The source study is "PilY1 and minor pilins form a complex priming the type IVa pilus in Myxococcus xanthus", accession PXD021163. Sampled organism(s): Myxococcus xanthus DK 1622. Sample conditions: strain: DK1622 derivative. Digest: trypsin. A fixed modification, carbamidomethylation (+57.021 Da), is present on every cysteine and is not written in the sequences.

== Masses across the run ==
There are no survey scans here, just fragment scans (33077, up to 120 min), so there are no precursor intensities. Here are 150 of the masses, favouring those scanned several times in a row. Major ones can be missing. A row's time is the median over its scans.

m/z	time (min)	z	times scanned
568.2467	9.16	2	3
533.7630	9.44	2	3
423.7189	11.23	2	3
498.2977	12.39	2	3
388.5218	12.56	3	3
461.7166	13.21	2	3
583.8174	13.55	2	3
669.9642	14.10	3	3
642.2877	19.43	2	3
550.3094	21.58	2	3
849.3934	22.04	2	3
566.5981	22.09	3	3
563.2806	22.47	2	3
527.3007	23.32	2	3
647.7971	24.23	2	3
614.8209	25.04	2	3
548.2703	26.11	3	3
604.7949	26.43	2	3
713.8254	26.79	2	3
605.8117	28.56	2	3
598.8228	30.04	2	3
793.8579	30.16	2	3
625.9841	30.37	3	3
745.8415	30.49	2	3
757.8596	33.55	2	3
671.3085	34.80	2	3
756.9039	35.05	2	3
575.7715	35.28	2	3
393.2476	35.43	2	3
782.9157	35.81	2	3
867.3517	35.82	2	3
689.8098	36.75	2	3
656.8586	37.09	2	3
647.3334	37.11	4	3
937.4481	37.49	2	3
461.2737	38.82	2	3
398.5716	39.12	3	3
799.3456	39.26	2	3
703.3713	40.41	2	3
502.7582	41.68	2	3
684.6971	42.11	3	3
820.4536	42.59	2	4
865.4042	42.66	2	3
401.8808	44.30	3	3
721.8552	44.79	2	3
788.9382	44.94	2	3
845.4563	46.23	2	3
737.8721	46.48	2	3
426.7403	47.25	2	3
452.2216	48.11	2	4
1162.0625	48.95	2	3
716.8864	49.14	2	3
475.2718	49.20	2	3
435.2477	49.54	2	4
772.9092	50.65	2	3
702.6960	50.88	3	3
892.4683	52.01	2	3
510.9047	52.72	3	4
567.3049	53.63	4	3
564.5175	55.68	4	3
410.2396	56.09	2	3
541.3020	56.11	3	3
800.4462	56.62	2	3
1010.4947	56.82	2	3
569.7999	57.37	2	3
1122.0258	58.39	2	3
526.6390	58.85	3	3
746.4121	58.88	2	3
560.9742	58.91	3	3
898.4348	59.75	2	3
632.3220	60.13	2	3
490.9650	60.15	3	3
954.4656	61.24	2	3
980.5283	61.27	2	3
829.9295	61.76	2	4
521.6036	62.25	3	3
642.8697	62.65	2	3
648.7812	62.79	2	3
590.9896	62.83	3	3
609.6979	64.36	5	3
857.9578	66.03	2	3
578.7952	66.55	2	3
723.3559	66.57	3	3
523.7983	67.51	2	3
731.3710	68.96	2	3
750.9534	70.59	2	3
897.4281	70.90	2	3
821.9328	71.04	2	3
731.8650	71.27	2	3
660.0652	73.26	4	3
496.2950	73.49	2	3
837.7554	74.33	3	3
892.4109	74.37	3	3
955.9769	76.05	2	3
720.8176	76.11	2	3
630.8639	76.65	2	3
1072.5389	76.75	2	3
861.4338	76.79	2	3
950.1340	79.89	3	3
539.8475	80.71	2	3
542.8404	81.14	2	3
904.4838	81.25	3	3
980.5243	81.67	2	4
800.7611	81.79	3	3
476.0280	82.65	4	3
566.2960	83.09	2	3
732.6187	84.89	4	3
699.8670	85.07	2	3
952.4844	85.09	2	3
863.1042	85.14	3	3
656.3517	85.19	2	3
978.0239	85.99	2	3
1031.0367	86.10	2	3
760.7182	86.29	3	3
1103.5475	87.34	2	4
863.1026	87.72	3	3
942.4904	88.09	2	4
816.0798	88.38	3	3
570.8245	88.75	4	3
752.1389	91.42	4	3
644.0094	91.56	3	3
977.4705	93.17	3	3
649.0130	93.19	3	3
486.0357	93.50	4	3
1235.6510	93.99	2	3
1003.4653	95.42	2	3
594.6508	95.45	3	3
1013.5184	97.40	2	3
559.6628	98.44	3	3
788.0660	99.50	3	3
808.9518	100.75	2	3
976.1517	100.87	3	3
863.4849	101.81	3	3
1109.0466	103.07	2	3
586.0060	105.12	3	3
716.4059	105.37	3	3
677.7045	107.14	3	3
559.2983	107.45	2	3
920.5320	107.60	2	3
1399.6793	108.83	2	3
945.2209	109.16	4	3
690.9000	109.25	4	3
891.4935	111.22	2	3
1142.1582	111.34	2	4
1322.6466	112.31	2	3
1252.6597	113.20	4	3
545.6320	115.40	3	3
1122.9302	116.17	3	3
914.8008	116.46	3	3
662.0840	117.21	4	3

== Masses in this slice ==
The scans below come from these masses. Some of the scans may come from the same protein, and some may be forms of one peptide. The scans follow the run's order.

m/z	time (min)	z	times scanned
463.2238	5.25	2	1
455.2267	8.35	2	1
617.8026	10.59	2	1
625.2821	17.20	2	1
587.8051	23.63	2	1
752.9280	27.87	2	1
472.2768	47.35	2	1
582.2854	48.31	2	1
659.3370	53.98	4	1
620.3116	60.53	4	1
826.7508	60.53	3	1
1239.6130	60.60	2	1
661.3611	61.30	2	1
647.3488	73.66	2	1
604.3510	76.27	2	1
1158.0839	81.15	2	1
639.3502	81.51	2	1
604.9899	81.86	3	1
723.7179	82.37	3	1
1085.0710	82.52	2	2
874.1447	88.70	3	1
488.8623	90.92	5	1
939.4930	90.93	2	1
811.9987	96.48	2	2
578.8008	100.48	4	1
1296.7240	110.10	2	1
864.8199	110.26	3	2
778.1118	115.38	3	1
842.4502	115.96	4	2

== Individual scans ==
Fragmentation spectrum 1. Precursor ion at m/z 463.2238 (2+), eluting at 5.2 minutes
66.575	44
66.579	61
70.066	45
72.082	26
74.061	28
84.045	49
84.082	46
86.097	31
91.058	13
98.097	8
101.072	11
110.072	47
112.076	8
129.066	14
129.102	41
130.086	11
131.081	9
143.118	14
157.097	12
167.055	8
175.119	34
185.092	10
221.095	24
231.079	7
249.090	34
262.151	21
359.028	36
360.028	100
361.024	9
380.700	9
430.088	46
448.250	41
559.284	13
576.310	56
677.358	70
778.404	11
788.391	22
Rank 1: M[+15.9949]TTQSVSR (0.99)
Source protein: Fungal lipase-type domain-containing protein (MXAN_3434, Q1D6U2)
Peak labels: 72.082 = V immonium, 74.061 = T immonium, 84.045 = Q-NH3 immonium, 101.072 = Q immonium, 175.119 = y1, 185.092 = b2-CH4SO, 221.095 = a2, 231.079 = b2-H2O, 249.090 = b2, 262.151 = y2, 380.700 = y7-H2O²⁺, 448.250 = y4, 559.284 = y5-NH3, 576.310 = y5, 677.358 = y6, 778.404 = y7

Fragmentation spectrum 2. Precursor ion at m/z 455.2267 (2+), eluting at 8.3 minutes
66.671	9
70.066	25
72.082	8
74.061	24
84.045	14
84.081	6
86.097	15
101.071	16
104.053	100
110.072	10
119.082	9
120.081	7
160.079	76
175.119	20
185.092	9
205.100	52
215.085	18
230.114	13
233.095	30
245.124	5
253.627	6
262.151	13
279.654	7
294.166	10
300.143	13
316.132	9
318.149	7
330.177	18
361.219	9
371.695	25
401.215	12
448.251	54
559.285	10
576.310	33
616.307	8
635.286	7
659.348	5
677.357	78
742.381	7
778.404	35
Relative to scan 1, this peptide measures about 15.99 Da lighter. Shared peaks include that scan's y1, y2, y4, y5, y6 and y7. Shifted by that mass: scan 1's b2 to 233.095.
Rank 1: MTTQSVSR (0.99)
Source protein: Fungal lipase-type domain-containing protein (MXAN_3434, Q1D6U2)
Peak labels: 72.082 = V immonium, 74.061 = T immonium, 84.045 = Q-NH3 immonium, 101.071 = Q immonium, 104.053 = M immonium, 175.119 = y1, 205.100 = a2, 215.085 = b2-H2O, 230.114 = TQ internal, 233.095 = b2, 245.124 = y2-NH3, 262.151 = y2, 279.654 = y5-H2O²⁺, 316.132 = b3-H2O, 330.177 = y6-H2O²⁺, 361.219 = y3, 448.251 = y4, 559.285 = y5-NH3, 576.310 = y5, 659.348 = y6-H2O, 677.357 = y6, 778.404 = y7

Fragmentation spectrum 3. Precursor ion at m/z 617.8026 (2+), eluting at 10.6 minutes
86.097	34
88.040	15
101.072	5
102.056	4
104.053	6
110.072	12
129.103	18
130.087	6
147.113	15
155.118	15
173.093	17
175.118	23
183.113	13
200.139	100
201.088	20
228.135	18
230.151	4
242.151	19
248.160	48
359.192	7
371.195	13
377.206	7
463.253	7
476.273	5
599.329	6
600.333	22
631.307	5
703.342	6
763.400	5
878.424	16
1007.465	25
Rank 1: NIEDNSVNTTK (0.90)
Source protein: Fungal lipase-type domain-containing protein (MXAN_3434, Q1D6U2)
Peak labels: 86.097 = L/I immonium, 88.040 = D immonium, 102.056 = E immonium, 129.103 = y1-H2O, 130.087 = y1-NH3, 147.113 = y1, 200.139 = a2, 228.135 = b2, 230.151 = y2-H2O, 248.160 = y2, 463.253 = y4, 763.400 = y7, 878.424 = y8, 1007.465 = y9

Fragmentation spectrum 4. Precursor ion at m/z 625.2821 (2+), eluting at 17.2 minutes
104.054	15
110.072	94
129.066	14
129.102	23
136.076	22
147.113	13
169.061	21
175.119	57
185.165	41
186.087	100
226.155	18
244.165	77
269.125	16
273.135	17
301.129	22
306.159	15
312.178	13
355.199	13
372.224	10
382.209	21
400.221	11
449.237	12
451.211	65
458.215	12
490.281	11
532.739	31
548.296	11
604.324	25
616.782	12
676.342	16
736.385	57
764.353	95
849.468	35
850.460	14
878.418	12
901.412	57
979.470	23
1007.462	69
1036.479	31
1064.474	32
Rank 1: GQYHCNAIMR (0.99)
Source protein: Peptidase M54 (MXAN_0282, Q1DFL1)
Peak labels: 104.054 = M immonium, 110.072 = H immonium, 136.076 = Y immonium, 169.061 = b2-NH3, 175.119 = y1, 186.087 = b2, 273.135 = YH-CO internal, 301.129 = YH internal, 306.159 = y2, 451.211 = y7²⁺, 490.281 = y4, 532.739 = y8²⁺, 604.324 = y5, 764.353 = y6, 901.412 = y7, 1064.474 = y8

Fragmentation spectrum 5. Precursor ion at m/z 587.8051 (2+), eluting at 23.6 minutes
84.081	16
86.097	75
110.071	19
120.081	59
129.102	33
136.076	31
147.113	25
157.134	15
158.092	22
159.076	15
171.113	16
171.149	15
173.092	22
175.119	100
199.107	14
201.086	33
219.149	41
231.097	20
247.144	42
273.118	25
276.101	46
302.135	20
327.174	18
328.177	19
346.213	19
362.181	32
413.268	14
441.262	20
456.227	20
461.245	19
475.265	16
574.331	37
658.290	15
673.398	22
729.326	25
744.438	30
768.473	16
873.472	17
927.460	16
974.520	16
Rank 1: AETEAVLAQSR (0.99)
Source protein: Methyltransferase type 11 domain-containing protein (MXAN_5055, Q1D2B3)
Peak labels: 86.097 = L/I immonium, 158.092 = y1-NH3, 173.092 = a2, 175.119 = y1, 201.086 = b2, 302.135 = b3, 461.245 = y4, 574.331 = y5, 673.398 = y6, 744.438 = y7, 873.472 = y8, 974.520 = y9

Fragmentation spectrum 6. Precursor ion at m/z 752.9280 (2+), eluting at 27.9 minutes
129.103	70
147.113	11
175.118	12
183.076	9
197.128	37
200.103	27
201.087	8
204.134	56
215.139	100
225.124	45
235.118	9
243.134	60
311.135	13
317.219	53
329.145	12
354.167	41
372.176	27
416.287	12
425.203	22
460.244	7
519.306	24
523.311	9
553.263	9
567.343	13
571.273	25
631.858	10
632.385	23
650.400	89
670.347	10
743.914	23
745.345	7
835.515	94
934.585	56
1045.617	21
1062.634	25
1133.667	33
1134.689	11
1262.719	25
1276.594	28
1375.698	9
Rank 1: EIEAQVGKPHVLGK (0.99)
Source protein: Glutathione S-transferase domain protein (MXAN_5471, Q1D159)
Peak labels: 129.103 = y1-H2O, 147.113 = y1, 183.076 = EA-H2O internal, 200.103 = AQ internal, 201.087 = EA internal, 204.134 = y2, 215.139 = a2, 225.124 = b2-H2O, 235.118 = PH internal, 243.134 = b2, 311.135 = EAQ-H2O internal, 317.219 = y3, 329.145 = EAQ internal, 354.167 = b3-H2O, 372.176 = b3, 416.287 = y4, 425.203 = b4-H2O, 523.311 = y10-NH3²⁺, 553.263 = b5-H2O, 567.343 = y11²⁺, 571.273 = b5, 631.858 = y12²⁺, 650.400 = y6, 670.347 = b6, 835.515 = y8, 934.585 = y9, 1045.617 = y10-NH3, 1062.634 = y10, 1262.719 = y12

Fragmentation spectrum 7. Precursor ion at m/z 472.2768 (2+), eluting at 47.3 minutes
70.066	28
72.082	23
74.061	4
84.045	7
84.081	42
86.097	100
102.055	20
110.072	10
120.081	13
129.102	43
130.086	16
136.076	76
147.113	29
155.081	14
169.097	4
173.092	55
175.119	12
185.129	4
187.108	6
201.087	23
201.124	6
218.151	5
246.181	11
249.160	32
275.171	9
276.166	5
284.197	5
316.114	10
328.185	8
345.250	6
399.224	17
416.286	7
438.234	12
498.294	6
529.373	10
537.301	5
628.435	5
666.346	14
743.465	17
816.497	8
Rank 1: AEDVLAVVK (0.99)
Source protein: Fibril biogenesis regulator DifD (difD, Q1CXR3)
Peak labels: 72.082 = V immonium, 84.045 = E-H2O immonium, 84.081 = K-NH3 immonium, 86.097 = L/I immonium, 102.055 = E immonium, 129.102 = y1-H2O, 130.086 = y1-NH3, 147.113 = y1, 173.092 = a2, 185.129 = LA internal, 201.087 = b2, 246.181 = y2, 284.197 = VLA internal, 316.114 = b3, 328.185 = DVL internal, 345.250 = y3, 399.224 = DVLA internal, 416.286 = y4, 529.373 = y5, 628.435 = y6, 743.465 = y7

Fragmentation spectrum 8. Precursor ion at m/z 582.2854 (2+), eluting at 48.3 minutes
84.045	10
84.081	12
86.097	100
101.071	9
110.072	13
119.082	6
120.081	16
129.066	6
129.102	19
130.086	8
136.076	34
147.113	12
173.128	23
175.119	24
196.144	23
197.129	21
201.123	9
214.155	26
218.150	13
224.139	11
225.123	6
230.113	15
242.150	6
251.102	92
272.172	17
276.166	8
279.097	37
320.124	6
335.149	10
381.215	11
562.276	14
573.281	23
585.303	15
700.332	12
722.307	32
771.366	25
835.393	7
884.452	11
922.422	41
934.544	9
Rank 1: QLSLCNLCR (0.99)
Source protein: Peptidase M54 (MXAN_0282, Q1DFL1)
Peak labels: 84.045 = Q-NH3 immonium, 86.097 = L/I immonium, 101.071 = a1, 175.119 = y1, 214.155 = a2, 224.139 = b2-H2O, 225.123 = b2-NH3, 242.150 = b2, 335.149 = y2, 562.276 = y4, 573.281 = precursor-H2O²⁺, 722.307 = y5, 835.393 = y6, 922.422 = y7

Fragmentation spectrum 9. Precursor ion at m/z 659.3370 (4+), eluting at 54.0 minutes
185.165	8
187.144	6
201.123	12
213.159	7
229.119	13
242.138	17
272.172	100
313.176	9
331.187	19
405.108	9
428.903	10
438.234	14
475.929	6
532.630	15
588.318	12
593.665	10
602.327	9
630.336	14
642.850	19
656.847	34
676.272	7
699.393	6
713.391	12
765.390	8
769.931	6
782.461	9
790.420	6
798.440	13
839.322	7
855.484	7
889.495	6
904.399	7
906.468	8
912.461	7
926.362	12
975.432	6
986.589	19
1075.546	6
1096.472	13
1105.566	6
Rank 1: RAQVEVVHQAGHLLGLSYCEDPR (0.90)
Source protein: Peptidase M54 (MXAN_0282, Q1DFL1)
Peak labels: 201.123 = LS internal, 229.119 = VE internal, 272.172 = y2, 405.108 = CED internal, 438.234 = b12³⁺, 475.929 = b13³⁺, 532.630 = b15³⁺, 588.318 = b11²⁺, 656.847 = b12²⁺, 676.272 = y5, 713.391 = b13²⁺, 769.931 = b14²⁺, 798.440 = b15²⁺, 889.495 = b17-H2O²⁺, 926.362 = y7, 1096.472 = y9

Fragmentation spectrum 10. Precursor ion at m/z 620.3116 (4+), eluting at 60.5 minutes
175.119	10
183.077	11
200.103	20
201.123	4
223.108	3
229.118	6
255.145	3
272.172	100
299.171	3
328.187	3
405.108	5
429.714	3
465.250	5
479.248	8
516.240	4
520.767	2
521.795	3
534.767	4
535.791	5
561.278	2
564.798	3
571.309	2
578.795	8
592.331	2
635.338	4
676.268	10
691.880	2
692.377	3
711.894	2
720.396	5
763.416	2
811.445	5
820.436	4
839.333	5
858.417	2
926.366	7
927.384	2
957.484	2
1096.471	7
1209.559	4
Compared with scan 9, the neutral mass is about 156.10 Da lighter. The peaks in common include that scan's y2, y5, y7 and y9. Shifted by that mass, divided by the ion's charge: that scan's b12²⁺ to 578.795 (b11²⁺ here), b13²⁺ to 635.338 (b12²⁺ here), b14²⁺ to 691.880 (b13²⁺ here), b15²⁺ to 720.396 (b14²⁺ here).
Rank 1: AQVEVVHQAGHLLGLSYCEDPR (0.99)
Source protein: Peptidase M54 (MXAN_0282, Q1DFL1)
Peak labels: 175.119 = y1, 183.077 = b2-NH3, 200.103 = b2, 201.123 = LS internal, 229.118 = VE internal, 255.145 = y2-NH3, 272.172 = y2, 299.171 = b3, 328.187 = VEV internal, 405.108 = CED internal, 516.240 = y4, 578.795 = b11²⁺, 635.338 = b12²⁺, 676.268 = y5, 691.880 = b13²⁺, 692.377 = b13²⁺+i, 720.396 = b14²⁺, 763.416 = b7, 811.445 = b16-H2O²⁺, 839.333 = y6, 858.417 = y15²⁺, 926.366 = y7, 1096.471 = y9, 1209.559 = y10

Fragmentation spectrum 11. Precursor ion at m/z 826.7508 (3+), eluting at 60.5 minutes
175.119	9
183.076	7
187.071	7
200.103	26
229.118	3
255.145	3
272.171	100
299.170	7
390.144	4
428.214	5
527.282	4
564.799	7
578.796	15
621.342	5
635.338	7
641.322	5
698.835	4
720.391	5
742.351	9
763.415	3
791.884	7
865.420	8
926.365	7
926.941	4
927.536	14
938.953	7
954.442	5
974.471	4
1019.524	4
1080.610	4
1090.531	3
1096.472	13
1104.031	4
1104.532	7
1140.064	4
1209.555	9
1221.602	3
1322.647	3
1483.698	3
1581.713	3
The same neutral mass as scan 10, at another charge and at about the same time. Shared peaks include that scan's b11²⁺, b12²⁺, b14²⁺, y1, y2, y7, y9 and y10.
Rank 1: AQVEVVHQAGHLLGLSYCEDPR (0.90)
Source protein: Peptidase M54 (MXAN_0282, Q1DFL1)
Peak labels: 175.119 = y1, 183.076 = b2-NH3, 200.103 = b2, 229.118 = VE internal, 255.145 = y2-NH3, 272.171 = y2, 299.170 = b3, 428.214 = b4, 527.282 = b5, 578.796 = b11²⁺, 635.338 = b12²⁺, 720.391 = b14²⁺, 763.415 = b7, 926.365 = y7, 926.941 = y16²⁺, 1019.524 = b10, 1090.531 = y19²⁺, 1096.472 = y9, 1104.031 = b20²⁺, 1104.532 = b20²⁺+i, 1140.064 = y20²⁺, 1209.555 = y10, 1322.647 = y11

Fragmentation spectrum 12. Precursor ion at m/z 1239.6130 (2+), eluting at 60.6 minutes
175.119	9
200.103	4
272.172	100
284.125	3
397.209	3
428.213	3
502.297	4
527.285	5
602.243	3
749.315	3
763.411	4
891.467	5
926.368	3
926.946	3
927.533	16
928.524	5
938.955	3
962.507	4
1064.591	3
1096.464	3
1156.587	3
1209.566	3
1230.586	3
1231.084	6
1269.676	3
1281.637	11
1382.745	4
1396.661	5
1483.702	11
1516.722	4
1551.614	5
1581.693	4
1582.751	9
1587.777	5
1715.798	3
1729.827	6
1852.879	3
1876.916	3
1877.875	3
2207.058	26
Same neutral mass as scan 10, at another charge and at about the same time. The peaks in common include that scan's b2, b7, y1, y2, y7, y9 and y10.
Rank 1: AQVEVVHQAGHLLGLSYCEDPR (0.99)
Source protein: Peptidase M54 (MXAN_0282, Q1DFL1)
Peak labels: 175.119 = y1, 200.103 = b2, 272.172 = y2, 428.213 = b4, 527.285 = b5, 763.411 = b7, 891.467 = b8, 926.368 = y7, 926.946 = y16²⁺, 962.507 = b9, 1096.464 = y9, 1156.587 = b11, 1209.566 = y10, 1231.084 = precursor-NH3²⁺, 1269.676 = b12, 1382.745 = b13, 1516.722 = y13, 1587.777 = y14, 1715.798 = y15, 1852.879 = y16, 2207.058 = b20

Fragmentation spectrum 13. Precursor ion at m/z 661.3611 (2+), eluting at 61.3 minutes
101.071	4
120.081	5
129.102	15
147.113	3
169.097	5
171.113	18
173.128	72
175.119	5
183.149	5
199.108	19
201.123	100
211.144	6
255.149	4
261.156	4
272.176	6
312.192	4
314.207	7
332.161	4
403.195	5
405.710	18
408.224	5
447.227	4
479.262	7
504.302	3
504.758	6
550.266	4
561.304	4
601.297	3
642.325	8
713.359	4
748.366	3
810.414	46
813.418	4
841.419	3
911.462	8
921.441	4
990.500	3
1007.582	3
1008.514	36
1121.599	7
Rank 1: TVLPTPAYAFNK (0.99)
Source protein: Peptidase M54 (MXAN_0282, Q1DFL1)
Peak labels: 120.081 = F immonium, 129.102 = y1-H2O, 147.113 = y1, 169.097 = PA internal, 171.113 = PT-CO internal, 173.128 = a2, 183.149 = LP-CO internal, 199.108 = PT internal, 201.123 = b2, 211.144 = LP internal, 261.156 = y2, 312.192 = LPT internal, 314.207 = b3, 332.161 = PAY internal, 403.195 = PAYA internal, 405.710 = y7²⁺, 408.224 = y3, 447.227 = y8-H2O²⁺, 479.262 = y4, 504.758 = y9²⁺, 550.266 = PAYAF internal, 561.304 = y10²⁺, 601.297 = PTPAYA internal, 642.325 = y5, 713.359 = y6, 810.414 = y7, 911.462 = y8, 990.500 = y9-H2O, 1008.514 = y9, 1121.599 = y10

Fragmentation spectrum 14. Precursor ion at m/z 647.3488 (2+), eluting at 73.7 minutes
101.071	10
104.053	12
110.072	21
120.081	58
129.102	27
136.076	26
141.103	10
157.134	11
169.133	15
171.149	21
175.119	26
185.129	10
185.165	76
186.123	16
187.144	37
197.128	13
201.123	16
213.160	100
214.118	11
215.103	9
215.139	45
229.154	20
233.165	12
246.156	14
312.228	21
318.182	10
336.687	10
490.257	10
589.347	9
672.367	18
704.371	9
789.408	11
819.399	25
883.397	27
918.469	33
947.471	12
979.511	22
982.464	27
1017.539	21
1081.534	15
Rank 1: VLVVDDAIFM[+15.9949]R (0.90)
Source protein: Fibril biogenesis regulator DifD (difD, Q1CXR3)
Peak labels: 104.053 = M immonium, 120.081 = F immonium, 157.134 = AI-CO internal, 175.119 = y1, 185.129 = AI internal, 185.165 = a2, 213.160 = b2, 215.103 = VD internal, 312.228 = b3, 589.347 = y5-CH4SO, 704.371 = y6-CH4SO, 819.399 = y7-CH4SO, 883.397 = y7, 918.469 = y8-CH4SO, 982.464 = y8, 1017.539 = y9-CH4SO, 1081.534 = y9

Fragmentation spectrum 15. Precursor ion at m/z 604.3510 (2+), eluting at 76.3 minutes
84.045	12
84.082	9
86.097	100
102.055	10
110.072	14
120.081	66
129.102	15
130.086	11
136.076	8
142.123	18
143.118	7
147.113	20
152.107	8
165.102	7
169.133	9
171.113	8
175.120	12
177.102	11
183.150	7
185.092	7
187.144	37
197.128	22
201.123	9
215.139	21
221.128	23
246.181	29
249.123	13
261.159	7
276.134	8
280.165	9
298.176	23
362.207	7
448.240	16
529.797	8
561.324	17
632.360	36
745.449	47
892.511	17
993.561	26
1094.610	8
Rank 1: LTTFLALSDVK (0.99)
Source protein: Fungal lipase-type domain-containing protein (MXAN_3434, Q1D6U2)
Peak labels: 84.082 = K-NH3 immonium, 86.097 = L/I immonium, 120.081 = F immonium, 129.102 = y1-H2O, 130.086 = y1-NH3, 147.113 = y1, 187.144 = a2, 197.128 = b2-H2O, 201.123 = LS internal, 215.139 = b2, 221.128 = TF-CO internal, 246.181 = y2, 249.123 = TF internal, 261.159 = FL internal, 298.176 = b3-H2O, 362.207 = TFL internal, 448.240 = y4, 561.324 = y5, 632.360 = y6, 745.449 = y7, 892.511 = y8, 993.561 = y9, 1094.610 = y10

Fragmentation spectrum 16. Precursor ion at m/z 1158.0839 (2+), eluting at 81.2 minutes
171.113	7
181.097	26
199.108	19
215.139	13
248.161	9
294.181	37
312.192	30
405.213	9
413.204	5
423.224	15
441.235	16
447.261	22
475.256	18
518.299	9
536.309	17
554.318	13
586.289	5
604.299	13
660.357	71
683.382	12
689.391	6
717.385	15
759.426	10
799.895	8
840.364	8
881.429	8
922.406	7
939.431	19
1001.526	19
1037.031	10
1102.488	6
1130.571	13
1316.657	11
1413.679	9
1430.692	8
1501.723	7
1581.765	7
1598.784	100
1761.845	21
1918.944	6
Rank 1: EIPTLYPANWEGGQVPSDITK (0.99)
Source protein: Fungal lipase-type domain-containing protein (MXAN_3434, Q1D6U2)
Peak labels: 171.113 = PT-CO internal, 181.097 = PT-H2O internal, 199.108 = PT internal, 215.139 = a2, 248.161 = y2, 312.192 = a3, 413.204 = PSDI internal, 423.224 = b4-H2O, 441.235 = b4, 475.256 = PTLY internal, 536.309 = b5-H2O, 554.318 = b5, 660.357 = y6, 689.391 = a6, 717.385 = b6, 759.426 = y7, 799.895 = y15²⁺, 881.429 = y16²⁺, 1001.526 = y10, 1130.571 = y11, 1316.657 = y12, 1413.679 = y13-NH3, 1430.692 = y13, 1501.723 = y14, 1581.765 = y15-NH3, 1598.784 = y15, 1761.845 = y16

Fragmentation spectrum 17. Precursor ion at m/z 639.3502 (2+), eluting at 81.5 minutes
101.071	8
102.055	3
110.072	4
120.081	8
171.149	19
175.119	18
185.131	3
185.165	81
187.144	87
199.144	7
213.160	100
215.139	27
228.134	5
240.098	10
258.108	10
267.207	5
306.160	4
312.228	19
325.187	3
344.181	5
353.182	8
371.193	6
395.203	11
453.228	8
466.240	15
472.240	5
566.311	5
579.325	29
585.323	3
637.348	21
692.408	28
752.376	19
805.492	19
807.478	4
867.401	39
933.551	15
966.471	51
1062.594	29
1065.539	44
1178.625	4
Against scan 14, this peptide measures about 16.00 Da lighter. Recurring here: scan 14's b2, b3 and y1. Moved by the same mass: that scan's y7 to 867.401, y8 to 966.471, y9 to 1065.539.
Rank 1: VLVVDDAIFMR (0.99)
Source protein: Fibril biogenesis regulator DifD (difD, Q1CXR3)
Peak labels: 120.081 = F immonium, 171.149 = VV-CO internal, 175.119 = y1, 185.165 = a2, 199.144 = VV internal, 213.160 = b2, 306.160 = y2, 312.228 = b3, 453.228 = y3, 566.311 = y4, 637.348 = y5, 752.376 = y6, 867.401 = y7, 966.471 = y8, 1065.539 = y9, 1178.625 = y10
Likely co-fragmented peptide: TIEQLILAGYR, 2+, precursor 638.87. Ions: 215.139 = b2, 344.181 = b3, 395.203 = y3, 466.240 = y4, 472.240 = b4, 579.325 = y5, 585.323 = b5, 692.408 = y6, 805.492 = y7, 933.551 = y8, 1062.594 = y9

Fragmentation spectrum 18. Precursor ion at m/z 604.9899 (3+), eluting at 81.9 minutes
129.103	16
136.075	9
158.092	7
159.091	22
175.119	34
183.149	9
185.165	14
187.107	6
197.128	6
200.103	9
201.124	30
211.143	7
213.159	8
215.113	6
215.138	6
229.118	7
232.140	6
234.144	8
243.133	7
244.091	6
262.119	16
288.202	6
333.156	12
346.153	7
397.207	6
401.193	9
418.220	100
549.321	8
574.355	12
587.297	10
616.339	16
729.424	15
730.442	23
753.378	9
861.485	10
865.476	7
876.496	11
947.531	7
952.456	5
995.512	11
Rank 1: DLQDPLAAQMGVAAVVSK (0.90)
Source protein: Peptidase M54 (MXAN_0282, Q1DFL1)
Peak labels: 129.103 = y1-H2O, 201.124 = a2, 229.118 = b2, 234.144 = y2, 574.355 = y6, 730.442 = y8, 753.378 = b7, 861.485 = y9

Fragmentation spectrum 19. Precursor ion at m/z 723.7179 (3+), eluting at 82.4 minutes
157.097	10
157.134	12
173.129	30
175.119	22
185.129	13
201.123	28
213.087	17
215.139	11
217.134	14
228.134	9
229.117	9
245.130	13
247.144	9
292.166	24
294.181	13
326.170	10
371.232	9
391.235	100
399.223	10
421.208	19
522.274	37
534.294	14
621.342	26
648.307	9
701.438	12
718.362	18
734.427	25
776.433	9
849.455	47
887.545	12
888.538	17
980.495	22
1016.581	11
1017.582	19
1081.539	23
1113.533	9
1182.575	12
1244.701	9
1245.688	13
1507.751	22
Rank 1: YKELKPDLTTMDIVMPFK (0.99)
Source protein: Fibril biogenesis regulator DifD (difD, Q1CXR3)
Peak labels: 201.123 = DL-CO internal, 213.087 = PD internal, 215.139 = LT internal, 217.134 = PF-CO internal, 229.117 = DL internal, 245.130 = PF internal, 292.166 = b2, 294.181 = y2, 326.170 = PDL internal, 371.232 = KEL internal, 391.235 = y3, 421.208 = b3, 522.274 = y4, 534.294 = b4, 621.342 = y5, 718.362 = b12²⁺, 734.427 = y6, 849.455 = y7, 980.495 = y8, 1081.539 = y9, 1507.751 = y13

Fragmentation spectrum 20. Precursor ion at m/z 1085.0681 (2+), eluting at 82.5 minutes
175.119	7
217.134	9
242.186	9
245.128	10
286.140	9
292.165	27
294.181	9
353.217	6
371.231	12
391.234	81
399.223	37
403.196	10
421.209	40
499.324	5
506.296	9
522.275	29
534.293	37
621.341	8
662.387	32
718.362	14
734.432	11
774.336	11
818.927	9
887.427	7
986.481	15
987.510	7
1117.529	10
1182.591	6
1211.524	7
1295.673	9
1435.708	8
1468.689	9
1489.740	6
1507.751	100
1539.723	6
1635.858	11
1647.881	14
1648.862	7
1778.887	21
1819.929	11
The same neutral mass as scan 19, at another charge and at about the same time. Recurring here: that scan's b4, b12²⁺, y2, y3, y4, y5, y6 and y13.
Rank 1: YKELKPDLTTMDIVMPFK (0.99)
Source protein: Fibril biogenesis regulator DifD (difD, Q1CXR3)
Peak labels: 217.134 = PF-CO internal, 242.186 = LK internal, 245.128 = PF internal, 292.165 = b2, 294.181 = y2, 353.217 = KEL-H2O internal, 371.231 = KEL internal, 391.234 = y3, 403.196 = b3-H2O, 421.209 = b3, 499.324 = KELK internal, 506.296 = a4, 522.275 = y4, 534.293 = b4, 621.341 = y5, 662.387 = b5, 718.362 = b12²⁺, 734.432 = y6, 1182.591 = y10, 1295.673 = y11, 1435.708 = b12, 1489.740 = y13-H2O, 1507.751 = y13, 1635.858 = y14, 1647.881 = b14, 1778.887 = b15

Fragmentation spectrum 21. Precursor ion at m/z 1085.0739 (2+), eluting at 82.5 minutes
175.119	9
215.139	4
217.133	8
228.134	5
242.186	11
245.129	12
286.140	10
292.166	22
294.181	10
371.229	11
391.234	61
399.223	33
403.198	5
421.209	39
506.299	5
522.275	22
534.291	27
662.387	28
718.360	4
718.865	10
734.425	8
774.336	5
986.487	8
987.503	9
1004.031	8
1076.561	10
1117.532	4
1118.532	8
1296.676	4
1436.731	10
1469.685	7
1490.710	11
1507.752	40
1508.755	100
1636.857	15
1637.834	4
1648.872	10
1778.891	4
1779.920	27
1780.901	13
The same neutral mass as scan 19, at another charge and at about the same time. Recurring here: scan 19's b3, b4, b12²⁺, y2, y3, y4, y6 and y13.
Rank 1: YKELKPDLTTMDIVMPFK (0.90)
Source protein: Fibril biogenesis regulator DifD (difD, Q1CXR3)
Peak labels: 215.139 = LT internal, 217.133 = PF-CO internal, 242.186 = LK internal, 245.129 = PF internal, 292.166 = b2, 294.181 = y2, 371.229 = KEL internal, 391.234 = y3, 403.198 = b3-H2O, 421.209 = b3, 506.299 = a4, 522.275 = y4, 534.291 = b4, 662.387 = b5, 718.360 = b12²⁺, 734.425 = y6, 1076.561 = precursor-NH3²⁺, 1507.752 = y13, 1778.891 = b15

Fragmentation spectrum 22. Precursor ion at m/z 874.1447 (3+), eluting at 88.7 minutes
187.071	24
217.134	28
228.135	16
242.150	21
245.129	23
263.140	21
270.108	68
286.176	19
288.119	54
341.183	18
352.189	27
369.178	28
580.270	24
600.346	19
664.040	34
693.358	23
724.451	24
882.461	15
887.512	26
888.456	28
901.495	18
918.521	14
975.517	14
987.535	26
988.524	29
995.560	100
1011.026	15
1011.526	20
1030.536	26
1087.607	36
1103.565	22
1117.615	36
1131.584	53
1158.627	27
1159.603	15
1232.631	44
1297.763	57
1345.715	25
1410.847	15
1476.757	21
Rank 1: GETVPFPGPGGVDIPITVYPRPVQK (0.90)
Source protein: Luciferase-like monooxygenase family protein (MXAN_3937, Q1D5F6)
Peak labels: 187.071 = b2, 217.134 = PF-CO internal, 228.135 = VQ internal, 245.129 = PF internal, 263.140 = VY internal, 270.108 = b3-H2O, 288.119 = b3, 369.178 = b4-H2O, 724.451 = y6, 887.512 = y7, 918.521 = y17²⁺, 995.560 = y19²⁺, 1117.615 = y21²⁺, 1297.763 = y11, 1410.847 = y12

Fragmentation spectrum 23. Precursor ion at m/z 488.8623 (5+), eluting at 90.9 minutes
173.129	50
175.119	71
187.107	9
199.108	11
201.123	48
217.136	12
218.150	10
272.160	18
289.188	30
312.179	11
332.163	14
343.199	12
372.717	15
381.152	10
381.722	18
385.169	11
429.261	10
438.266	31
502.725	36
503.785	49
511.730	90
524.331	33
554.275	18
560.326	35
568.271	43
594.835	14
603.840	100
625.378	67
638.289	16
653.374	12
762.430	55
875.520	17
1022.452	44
Rank 1: KEAGHDPETGIVSLMLHTLVHR (0.99)
Source protein: Luciferase-like monooxygenase family protein (MXAN_3937, Q1D5F6)
Peak labels: 173.129 = SL-CO internal, 175.119 = y1, 187.107 = VS internal, 201.123 = SL internal, 272.160 = TGI internal, 312.179 = y2, 332.163 = SLM internal, 372.717 = y6-H2O²⁺, 381.152 = AGHD internal, 381.722 = y6²⁺, 385.169 = PETG internal, 429.261 = y7-H2O²⁺, 438.266 = y7²⁺, 502.725 = b10-H2O²⁺, 503.785 = y8²⁺, 511.730 = b10²⁺, 524.331 = y4, 560.326 = y9²⁺, 568.271 = b11²⁺, 594.835 = y10-H2O²⁺, 603.840 = y10²⁺, 625.378 = y5, 638.289 = b6, 653.374 = y11²⁺, 762.430 = y6, 875.520 = y7, 1022.452 = b10

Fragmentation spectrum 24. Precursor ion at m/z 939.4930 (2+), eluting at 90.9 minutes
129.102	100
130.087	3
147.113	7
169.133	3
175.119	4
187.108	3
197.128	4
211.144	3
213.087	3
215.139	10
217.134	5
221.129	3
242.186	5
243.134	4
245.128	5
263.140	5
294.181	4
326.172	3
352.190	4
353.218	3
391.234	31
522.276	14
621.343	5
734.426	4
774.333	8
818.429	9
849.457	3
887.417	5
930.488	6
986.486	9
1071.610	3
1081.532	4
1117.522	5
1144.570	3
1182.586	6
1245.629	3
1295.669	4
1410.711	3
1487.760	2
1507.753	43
Relative to scan 20, this peptide measures about 291.15 Da lighter. Shared peaks include that scan's y2, y3, y4, y5, y6, y10, y11 and y13. Moved by the same mass: that scan's b15 to 1487.760 (b13 here).
Rank 1: ELKPDLTTMDIVMPFK (0.99)
Source protein: Fibril biogenesis regulator DifD (difD, Q1CXR3)
Peak labels: 129.102 = y1-H2O, 130.087 = y1-NH3, 147.113 = y1, 213.087 = PD internal, 215.139 = a2, 217.134 = PF-CO internal, 242.186 = LK internal, 243.134 = b2, 245.128 = PF internal, 294.181 = y2, 326.172 = PDL internal, 353.218 = b3-H2O, 391.234 = y3, 522.276 = y4, 621.343 = y5, 734.426 = y6, 818.429 = y14²⁺, 849.457 = y7, 930.488 = precursor-H2O²⁺, 1081.532 = y9, 1182.586 = y10, 1295.669 = y11, 1410.711 = y12, 1487.760 = b13, 1507.753 = y13

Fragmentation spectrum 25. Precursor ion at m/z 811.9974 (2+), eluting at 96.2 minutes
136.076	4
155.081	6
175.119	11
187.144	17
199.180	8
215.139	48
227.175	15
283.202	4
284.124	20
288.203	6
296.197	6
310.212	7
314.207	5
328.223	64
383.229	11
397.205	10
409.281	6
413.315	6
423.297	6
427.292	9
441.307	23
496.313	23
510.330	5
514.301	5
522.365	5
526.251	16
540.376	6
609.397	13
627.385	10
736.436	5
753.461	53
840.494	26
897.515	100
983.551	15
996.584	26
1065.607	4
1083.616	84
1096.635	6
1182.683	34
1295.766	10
Rank 1: TLLLVSVGSPPASLLR (0.99)
Source protein: Peptidase M54 (MXAN_0282, Q1DFL1)
Peak labels: 175.119 = y1, 187.144 = a2, 199.180 = LL-CO internal, 215.139 = b2, 227.175 = LL internal, 288.203 = y2, 296.197 = SLL-H2O internal, 310.212 = b3-H2O, 314.207 = SLL internal, 328.223 = b3, 413.315 = a4, 423.297 = b4-H2O, 441.307 = b4, 522.365 = b5-H2O, 540.376 = b5, 609.397 = b6-H2O, 736.436 = y7-NH3, 753.461 = y7, 840.494 = y8, 897.515 = y9, 996.584 = y10, 1065.607 = y11-H2O, 1083.616 = y11, 1182.683 = y12, 1295.766 = y13

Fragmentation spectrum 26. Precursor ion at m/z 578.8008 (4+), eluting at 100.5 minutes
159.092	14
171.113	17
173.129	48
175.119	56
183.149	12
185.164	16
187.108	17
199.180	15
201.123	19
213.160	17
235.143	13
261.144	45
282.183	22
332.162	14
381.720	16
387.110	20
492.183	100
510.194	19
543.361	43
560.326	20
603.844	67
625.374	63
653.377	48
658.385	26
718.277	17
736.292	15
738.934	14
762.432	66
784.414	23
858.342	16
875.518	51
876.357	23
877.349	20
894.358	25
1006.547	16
Against scan 23, the neutral mass is about 128.10 Da lighter. Shared peaks include that scan's y1, y5, y6, y6²⁺, y7, y9²⁺, y10²⁺ and y11²⁺. Moved by the same mass: scan 23's b6 to 510.194 (b5 here), b10 to 894.358 (b9 here).
Rank 1: EAGHDPETGIVSLMLHTLVHR (0.99)
Source protein: Luciferase-like monooxygenase family protein (MXAN_3937, Q1D5F6)
Peak labels: 171.113 = GI internal, 173.129 = SL-CO internal, 175.119 = y1, 185.164 = IV-CO internal, 187.108 = VS internal, 201.123 = SL internal, 213.160 = IV internal, 332.162 = SLM internal, 381.720 = y6²⁺, 492.183 = b5-H2O, 510.194 = b5, 560.326 = y9²⁺, 603.844 = y10²⁺, 625.374 = y5, 653.377 = y11²⁺, 718.277 = b7-H2O, 736.292 = b7, 762.432 = y6, 875.518 = y7, 876.357 = b9-H2O, 894.358 = b9, 1006.547 = y8

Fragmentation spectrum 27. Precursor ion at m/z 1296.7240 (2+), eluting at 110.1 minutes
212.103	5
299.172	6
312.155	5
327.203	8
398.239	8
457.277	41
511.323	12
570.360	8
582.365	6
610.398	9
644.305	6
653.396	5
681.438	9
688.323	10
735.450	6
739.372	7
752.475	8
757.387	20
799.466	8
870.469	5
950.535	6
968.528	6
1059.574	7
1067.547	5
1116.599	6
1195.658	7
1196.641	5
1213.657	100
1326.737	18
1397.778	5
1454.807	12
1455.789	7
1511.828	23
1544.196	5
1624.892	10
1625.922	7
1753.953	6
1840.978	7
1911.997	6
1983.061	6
Rank 1: LVNLAVAASELGGALPGPYTQLPNVK (0.98)
Source protein: Fungal lipase-type domain-containing protein (MXAN_3434, Q1D6U2)
Peak labels: 212.103 = PN internal, 299.172 = NLA internal, 327.203 = b3, 398.239 = VNLA internal, 457.277 = y4, 511.323 = b5, 570.360 = y5, 610.398 = b6, 644.305 = PGPYTQ internal, 681.438 = b7, 735.450 = b8-NH3, 752.475 = b8, 799.466 = y7, 950.535 = b10-H2O, 968.528 = b10, 1059.574 = y9, 1116.599 = y10, 1195.658 = b13, 1196.641 = y11-NH3, 1213.657 = y11, 1326.737 = y12, 1397.778 = y13, 1454.807 = y14, 1511.828 = y15, 1624.892 = y16, 1753.953 = y17, 1840.978 = y18, 1911.997 = y19, 1983.061 = y20

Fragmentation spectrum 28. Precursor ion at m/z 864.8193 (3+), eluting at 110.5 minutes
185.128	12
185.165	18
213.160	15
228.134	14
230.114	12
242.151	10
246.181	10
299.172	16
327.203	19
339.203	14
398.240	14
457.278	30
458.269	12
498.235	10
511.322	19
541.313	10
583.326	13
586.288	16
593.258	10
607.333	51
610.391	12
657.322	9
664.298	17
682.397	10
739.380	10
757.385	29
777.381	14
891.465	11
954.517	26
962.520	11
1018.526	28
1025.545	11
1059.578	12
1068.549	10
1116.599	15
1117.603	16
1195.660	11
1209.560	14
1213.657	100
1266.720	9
Same neutral mass as scan 27, in a different charge state and at about the same time. Recurring here: that scan's b3, b5, b6, b13, y4, y9, y10 and y11.
Rank 1: LVNLAVAASELGGALPGPYTQLPNVK (0.90)
Source protein: Fungal lipase-type domain-containing protein (MXAN_3434, Q1D6U2)
Peak labels: 185.128 = LA internal, 185.165 = a2, 213.160 = b2, 228.134 = NL internal, 230.114 = TQ internal, 242.151 = QL internal, 246.181 = y2, 299.172 = NLA internal, 327.203 = b3, 339.203 = QLP internal, 398.240 = VNLA internal, 457.278 = y4, 511.322 = b5, 607.333 = y11²⁺, 610.391 = b6, 962.520 = y8, 1059.578 = y9, 1068.549 = y22-NH3²⁺, 1116.599 = y10, 1117.603 = y10+i, 1195.660 = b13, 1213.657 = y11, 1266.720 = b14

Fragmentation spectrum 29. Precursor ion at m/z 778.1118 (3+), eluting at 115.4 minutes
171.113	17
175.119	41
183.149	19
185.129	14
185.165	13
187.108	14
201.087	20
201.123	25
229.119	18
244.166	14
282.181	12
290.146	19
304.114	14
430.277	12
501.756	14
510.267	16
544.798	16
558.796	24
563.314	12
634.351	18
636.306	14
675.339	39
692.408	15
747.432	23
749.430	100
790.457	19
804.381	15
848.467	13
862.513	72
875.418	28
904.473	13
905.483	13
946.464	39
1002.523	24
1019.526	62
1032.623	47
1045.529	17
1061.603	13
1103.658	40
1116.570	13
Rank 1: LAAGVAHEVGNPLAGILGYVALAR (0.99)
Source protein: histidine kinase (pilS2, Q306N8)
Peak labels: 171.113 = VA internal, 175.119 = y1, 185.129 = b2, 201.123 = EV-CO internal, 229.119 = EV internal, 282.181 = PLA internal, 430.277 = y4, 501.756 = b11-NH3²⁺, 510.267 = b11²⁺, 558.796 = b12²⁺, 692.408 = y6, 749.430 = y7, 848.467 = b9, 862.513 = y8, 905.483 = b10, 1019.526 = b11, 1032.623 = y10, 1103.658 = y11, 1116.570 = b12
Likely co-fragmented peptide: LFGSVTALDIAEAVAAEGQSIDR, 3+, precursor 778.40. Ions: 290.146 = y2, 675.339 = y6, 804.381 = y7, 875.418 = y8, 904.473 = b9, 946.464 = y9, 1045.529 = y10

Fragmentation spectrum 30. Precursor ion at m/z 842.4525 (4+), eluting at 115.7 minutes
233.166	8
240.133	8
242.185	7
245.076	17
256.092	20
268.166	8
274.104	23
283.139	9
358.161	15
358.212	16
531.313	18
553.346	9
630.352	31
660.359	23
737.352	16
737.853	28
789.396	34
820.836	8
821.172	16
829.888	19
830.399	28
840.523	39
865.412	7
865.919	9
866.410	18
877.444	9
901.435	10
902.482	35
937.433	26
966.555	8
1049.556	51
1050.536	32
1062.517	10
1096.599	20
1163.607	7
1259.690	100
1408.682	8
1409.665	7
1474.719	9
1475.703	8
Rank 1: GDTVSGALKPAVLETGYSVYVPLFIEEGDVLK (0.90)
Source protein: Elongation factor P (efp, Q1D0B7)
Peak labels: 242.185 = y2-H2O, 256.092 = b3-H2O, 268.166 = PAV internal, 274.104 = b3, 358.212 = PLF internal, 531.313 = y5, 630.352 = y11²⁺, 660.359 = y6, 789.396 = y7, 902.482 = y8, 1049.556 = y9, 1096.599 = b12, 1259.690 = y11

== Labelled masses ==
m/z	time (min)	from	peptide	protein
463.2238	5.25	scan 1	M[+15.9949]TTQSVSR	Fungal lipase-type domain-containing protein (Q1D6U2)
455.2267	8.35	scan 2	MTTQSVSR	Fungal lipase-type domain-containing protein (Q1D6U2)
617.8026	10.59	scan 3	NIEDNSVNTTK	Fungal lipase-type domain-containing protein (Q1D6U2)
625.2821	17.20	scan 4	GQYHCNAIMR	Peptidase M54 (Q1DFL1)
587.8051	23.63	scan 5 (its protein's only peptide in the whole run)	AETEAVLAQSR	Methyltransferase type 11 domain-containing protein (Q1D2B3) (rests on one peptide)
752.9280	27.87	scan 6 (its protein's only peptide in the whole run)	EIEAQVGKPHVLGK	Glutathione S-transferase domain protein (Q1D159) (rests on one peptide)
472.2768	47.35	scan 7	AEDVLAVVK	difD
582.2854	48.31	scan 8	QLSLCNLCR	Peptidase M54 (Q1DFL1)
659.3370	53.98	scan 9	RAQVEVVHQAGHLLGLSYCEDPR	Peptidase M54 (Q1DFL1)
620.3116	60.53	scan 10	AQVEVVHQAGHLLGLSYCEDPR	Peptidase M54 (Q1DFL1)
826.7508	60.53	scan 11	AQVEVVHQAGHLLGLSYCEDPR	Peptidase M54 (Q1DFL1)
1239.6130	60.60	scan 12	AQVEVVHQAGHLLGLSYCEDPR	Peptidase M54 (Q1DFL1)
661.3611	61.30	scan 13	TVLPTPAYAFNK	Peptidase M54 (Q1DFL1)
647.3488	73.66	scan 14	VLVVDDAIFM[+15.9949]R	difD
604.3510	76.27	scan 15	LTTFLALSDVK	Fungal lipase-type domain-containing protein (Q1D6U2)
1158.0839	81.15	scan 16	EIPTLYPANWEGGQVPSDITK	Fungal lipase-type domain-containing protein (Q1D6U2)
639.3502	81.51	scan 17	VLVVDDAIFMR	difD
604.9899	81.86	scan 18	DLQDPLAAQMGVAAVVSK	Peptidase M54 (Q1DFL1)
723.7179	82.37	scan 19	YKELKPDLTTMDIVMPFK	difD
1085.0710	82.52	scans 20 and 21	YKELKPDLTTMDIVMPFK	difD
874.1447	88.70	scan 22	GETVPFPGPGGVDIPITVYPRPVQK	Luciferase-like monooxygenase family protein (Q1D5F6)
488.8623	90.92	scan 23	KEAGHDPETGIVSLMLHTLVHR	Luciferase-like monooxygenase family protein (Q1D5F6)
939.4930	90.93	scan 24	ELKPDLTTMDIVMPFK	difD
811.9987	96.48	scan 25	TLLLVSVGSPPASLLR	Peptidase M54 (Q1DFL1)
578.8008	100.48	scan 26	EAGHDPETGIVSLMLHTLVHR	Luciferase-like monooxygenase family protein (Q1D5F6)
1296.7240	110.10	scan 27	LVNLAVAASELGGALPGPYTQLPNVK	Fungal lipase-type domain-containing protein (Q1D6U2)
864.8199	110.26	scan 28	LVNLAVAASELGGALPGPYTQLPNVK	Fungal lipase-type domain-containing protein (Q1D6U2)
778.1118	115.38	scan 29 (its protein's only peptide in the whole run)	LAAGVAHEVGNPLAGILGYVALAR	pilS2 (rests on one peptide)
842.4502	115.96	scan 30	GDTVSGALKPAVLETGYSVYVPLFIEEGDVLK	efp

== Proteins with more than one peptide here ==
- Scans 1, 2, 3, 15, 16, 27 and 28: 5 peptides of Fungal lipase-type domain-containing protein (MXAN_3434, Q1D6U2). These scans cover residues 52-62, 119-129, 286-332 and 393-400 of its 405 residues.
- Scans 4, 8, 9, 10, 11, 12, 13, 18 and 25: 7 peptides of Peptidase M54 (MXAN_0282, Q1DFL1). These scans cover residues 5-50, 53-62, 121-143 and 159-167 of its 175 residues.
- Scans 7, 14, 17, 19, 20, 21 and 24: 4 peptides of Fibril biogenesis regulator DifD (difD, Q1CXR3). These scans cover residues 5-15, 43-60 and 108-116 of its 122 residues.
- Scans 22, 23 and 26: 3 peptides of Luciferase-like monooxygenase family protein (MXAN_3937, Q1D5F6). These scans cover residues 160-184 and 233-254 of its 366 residues.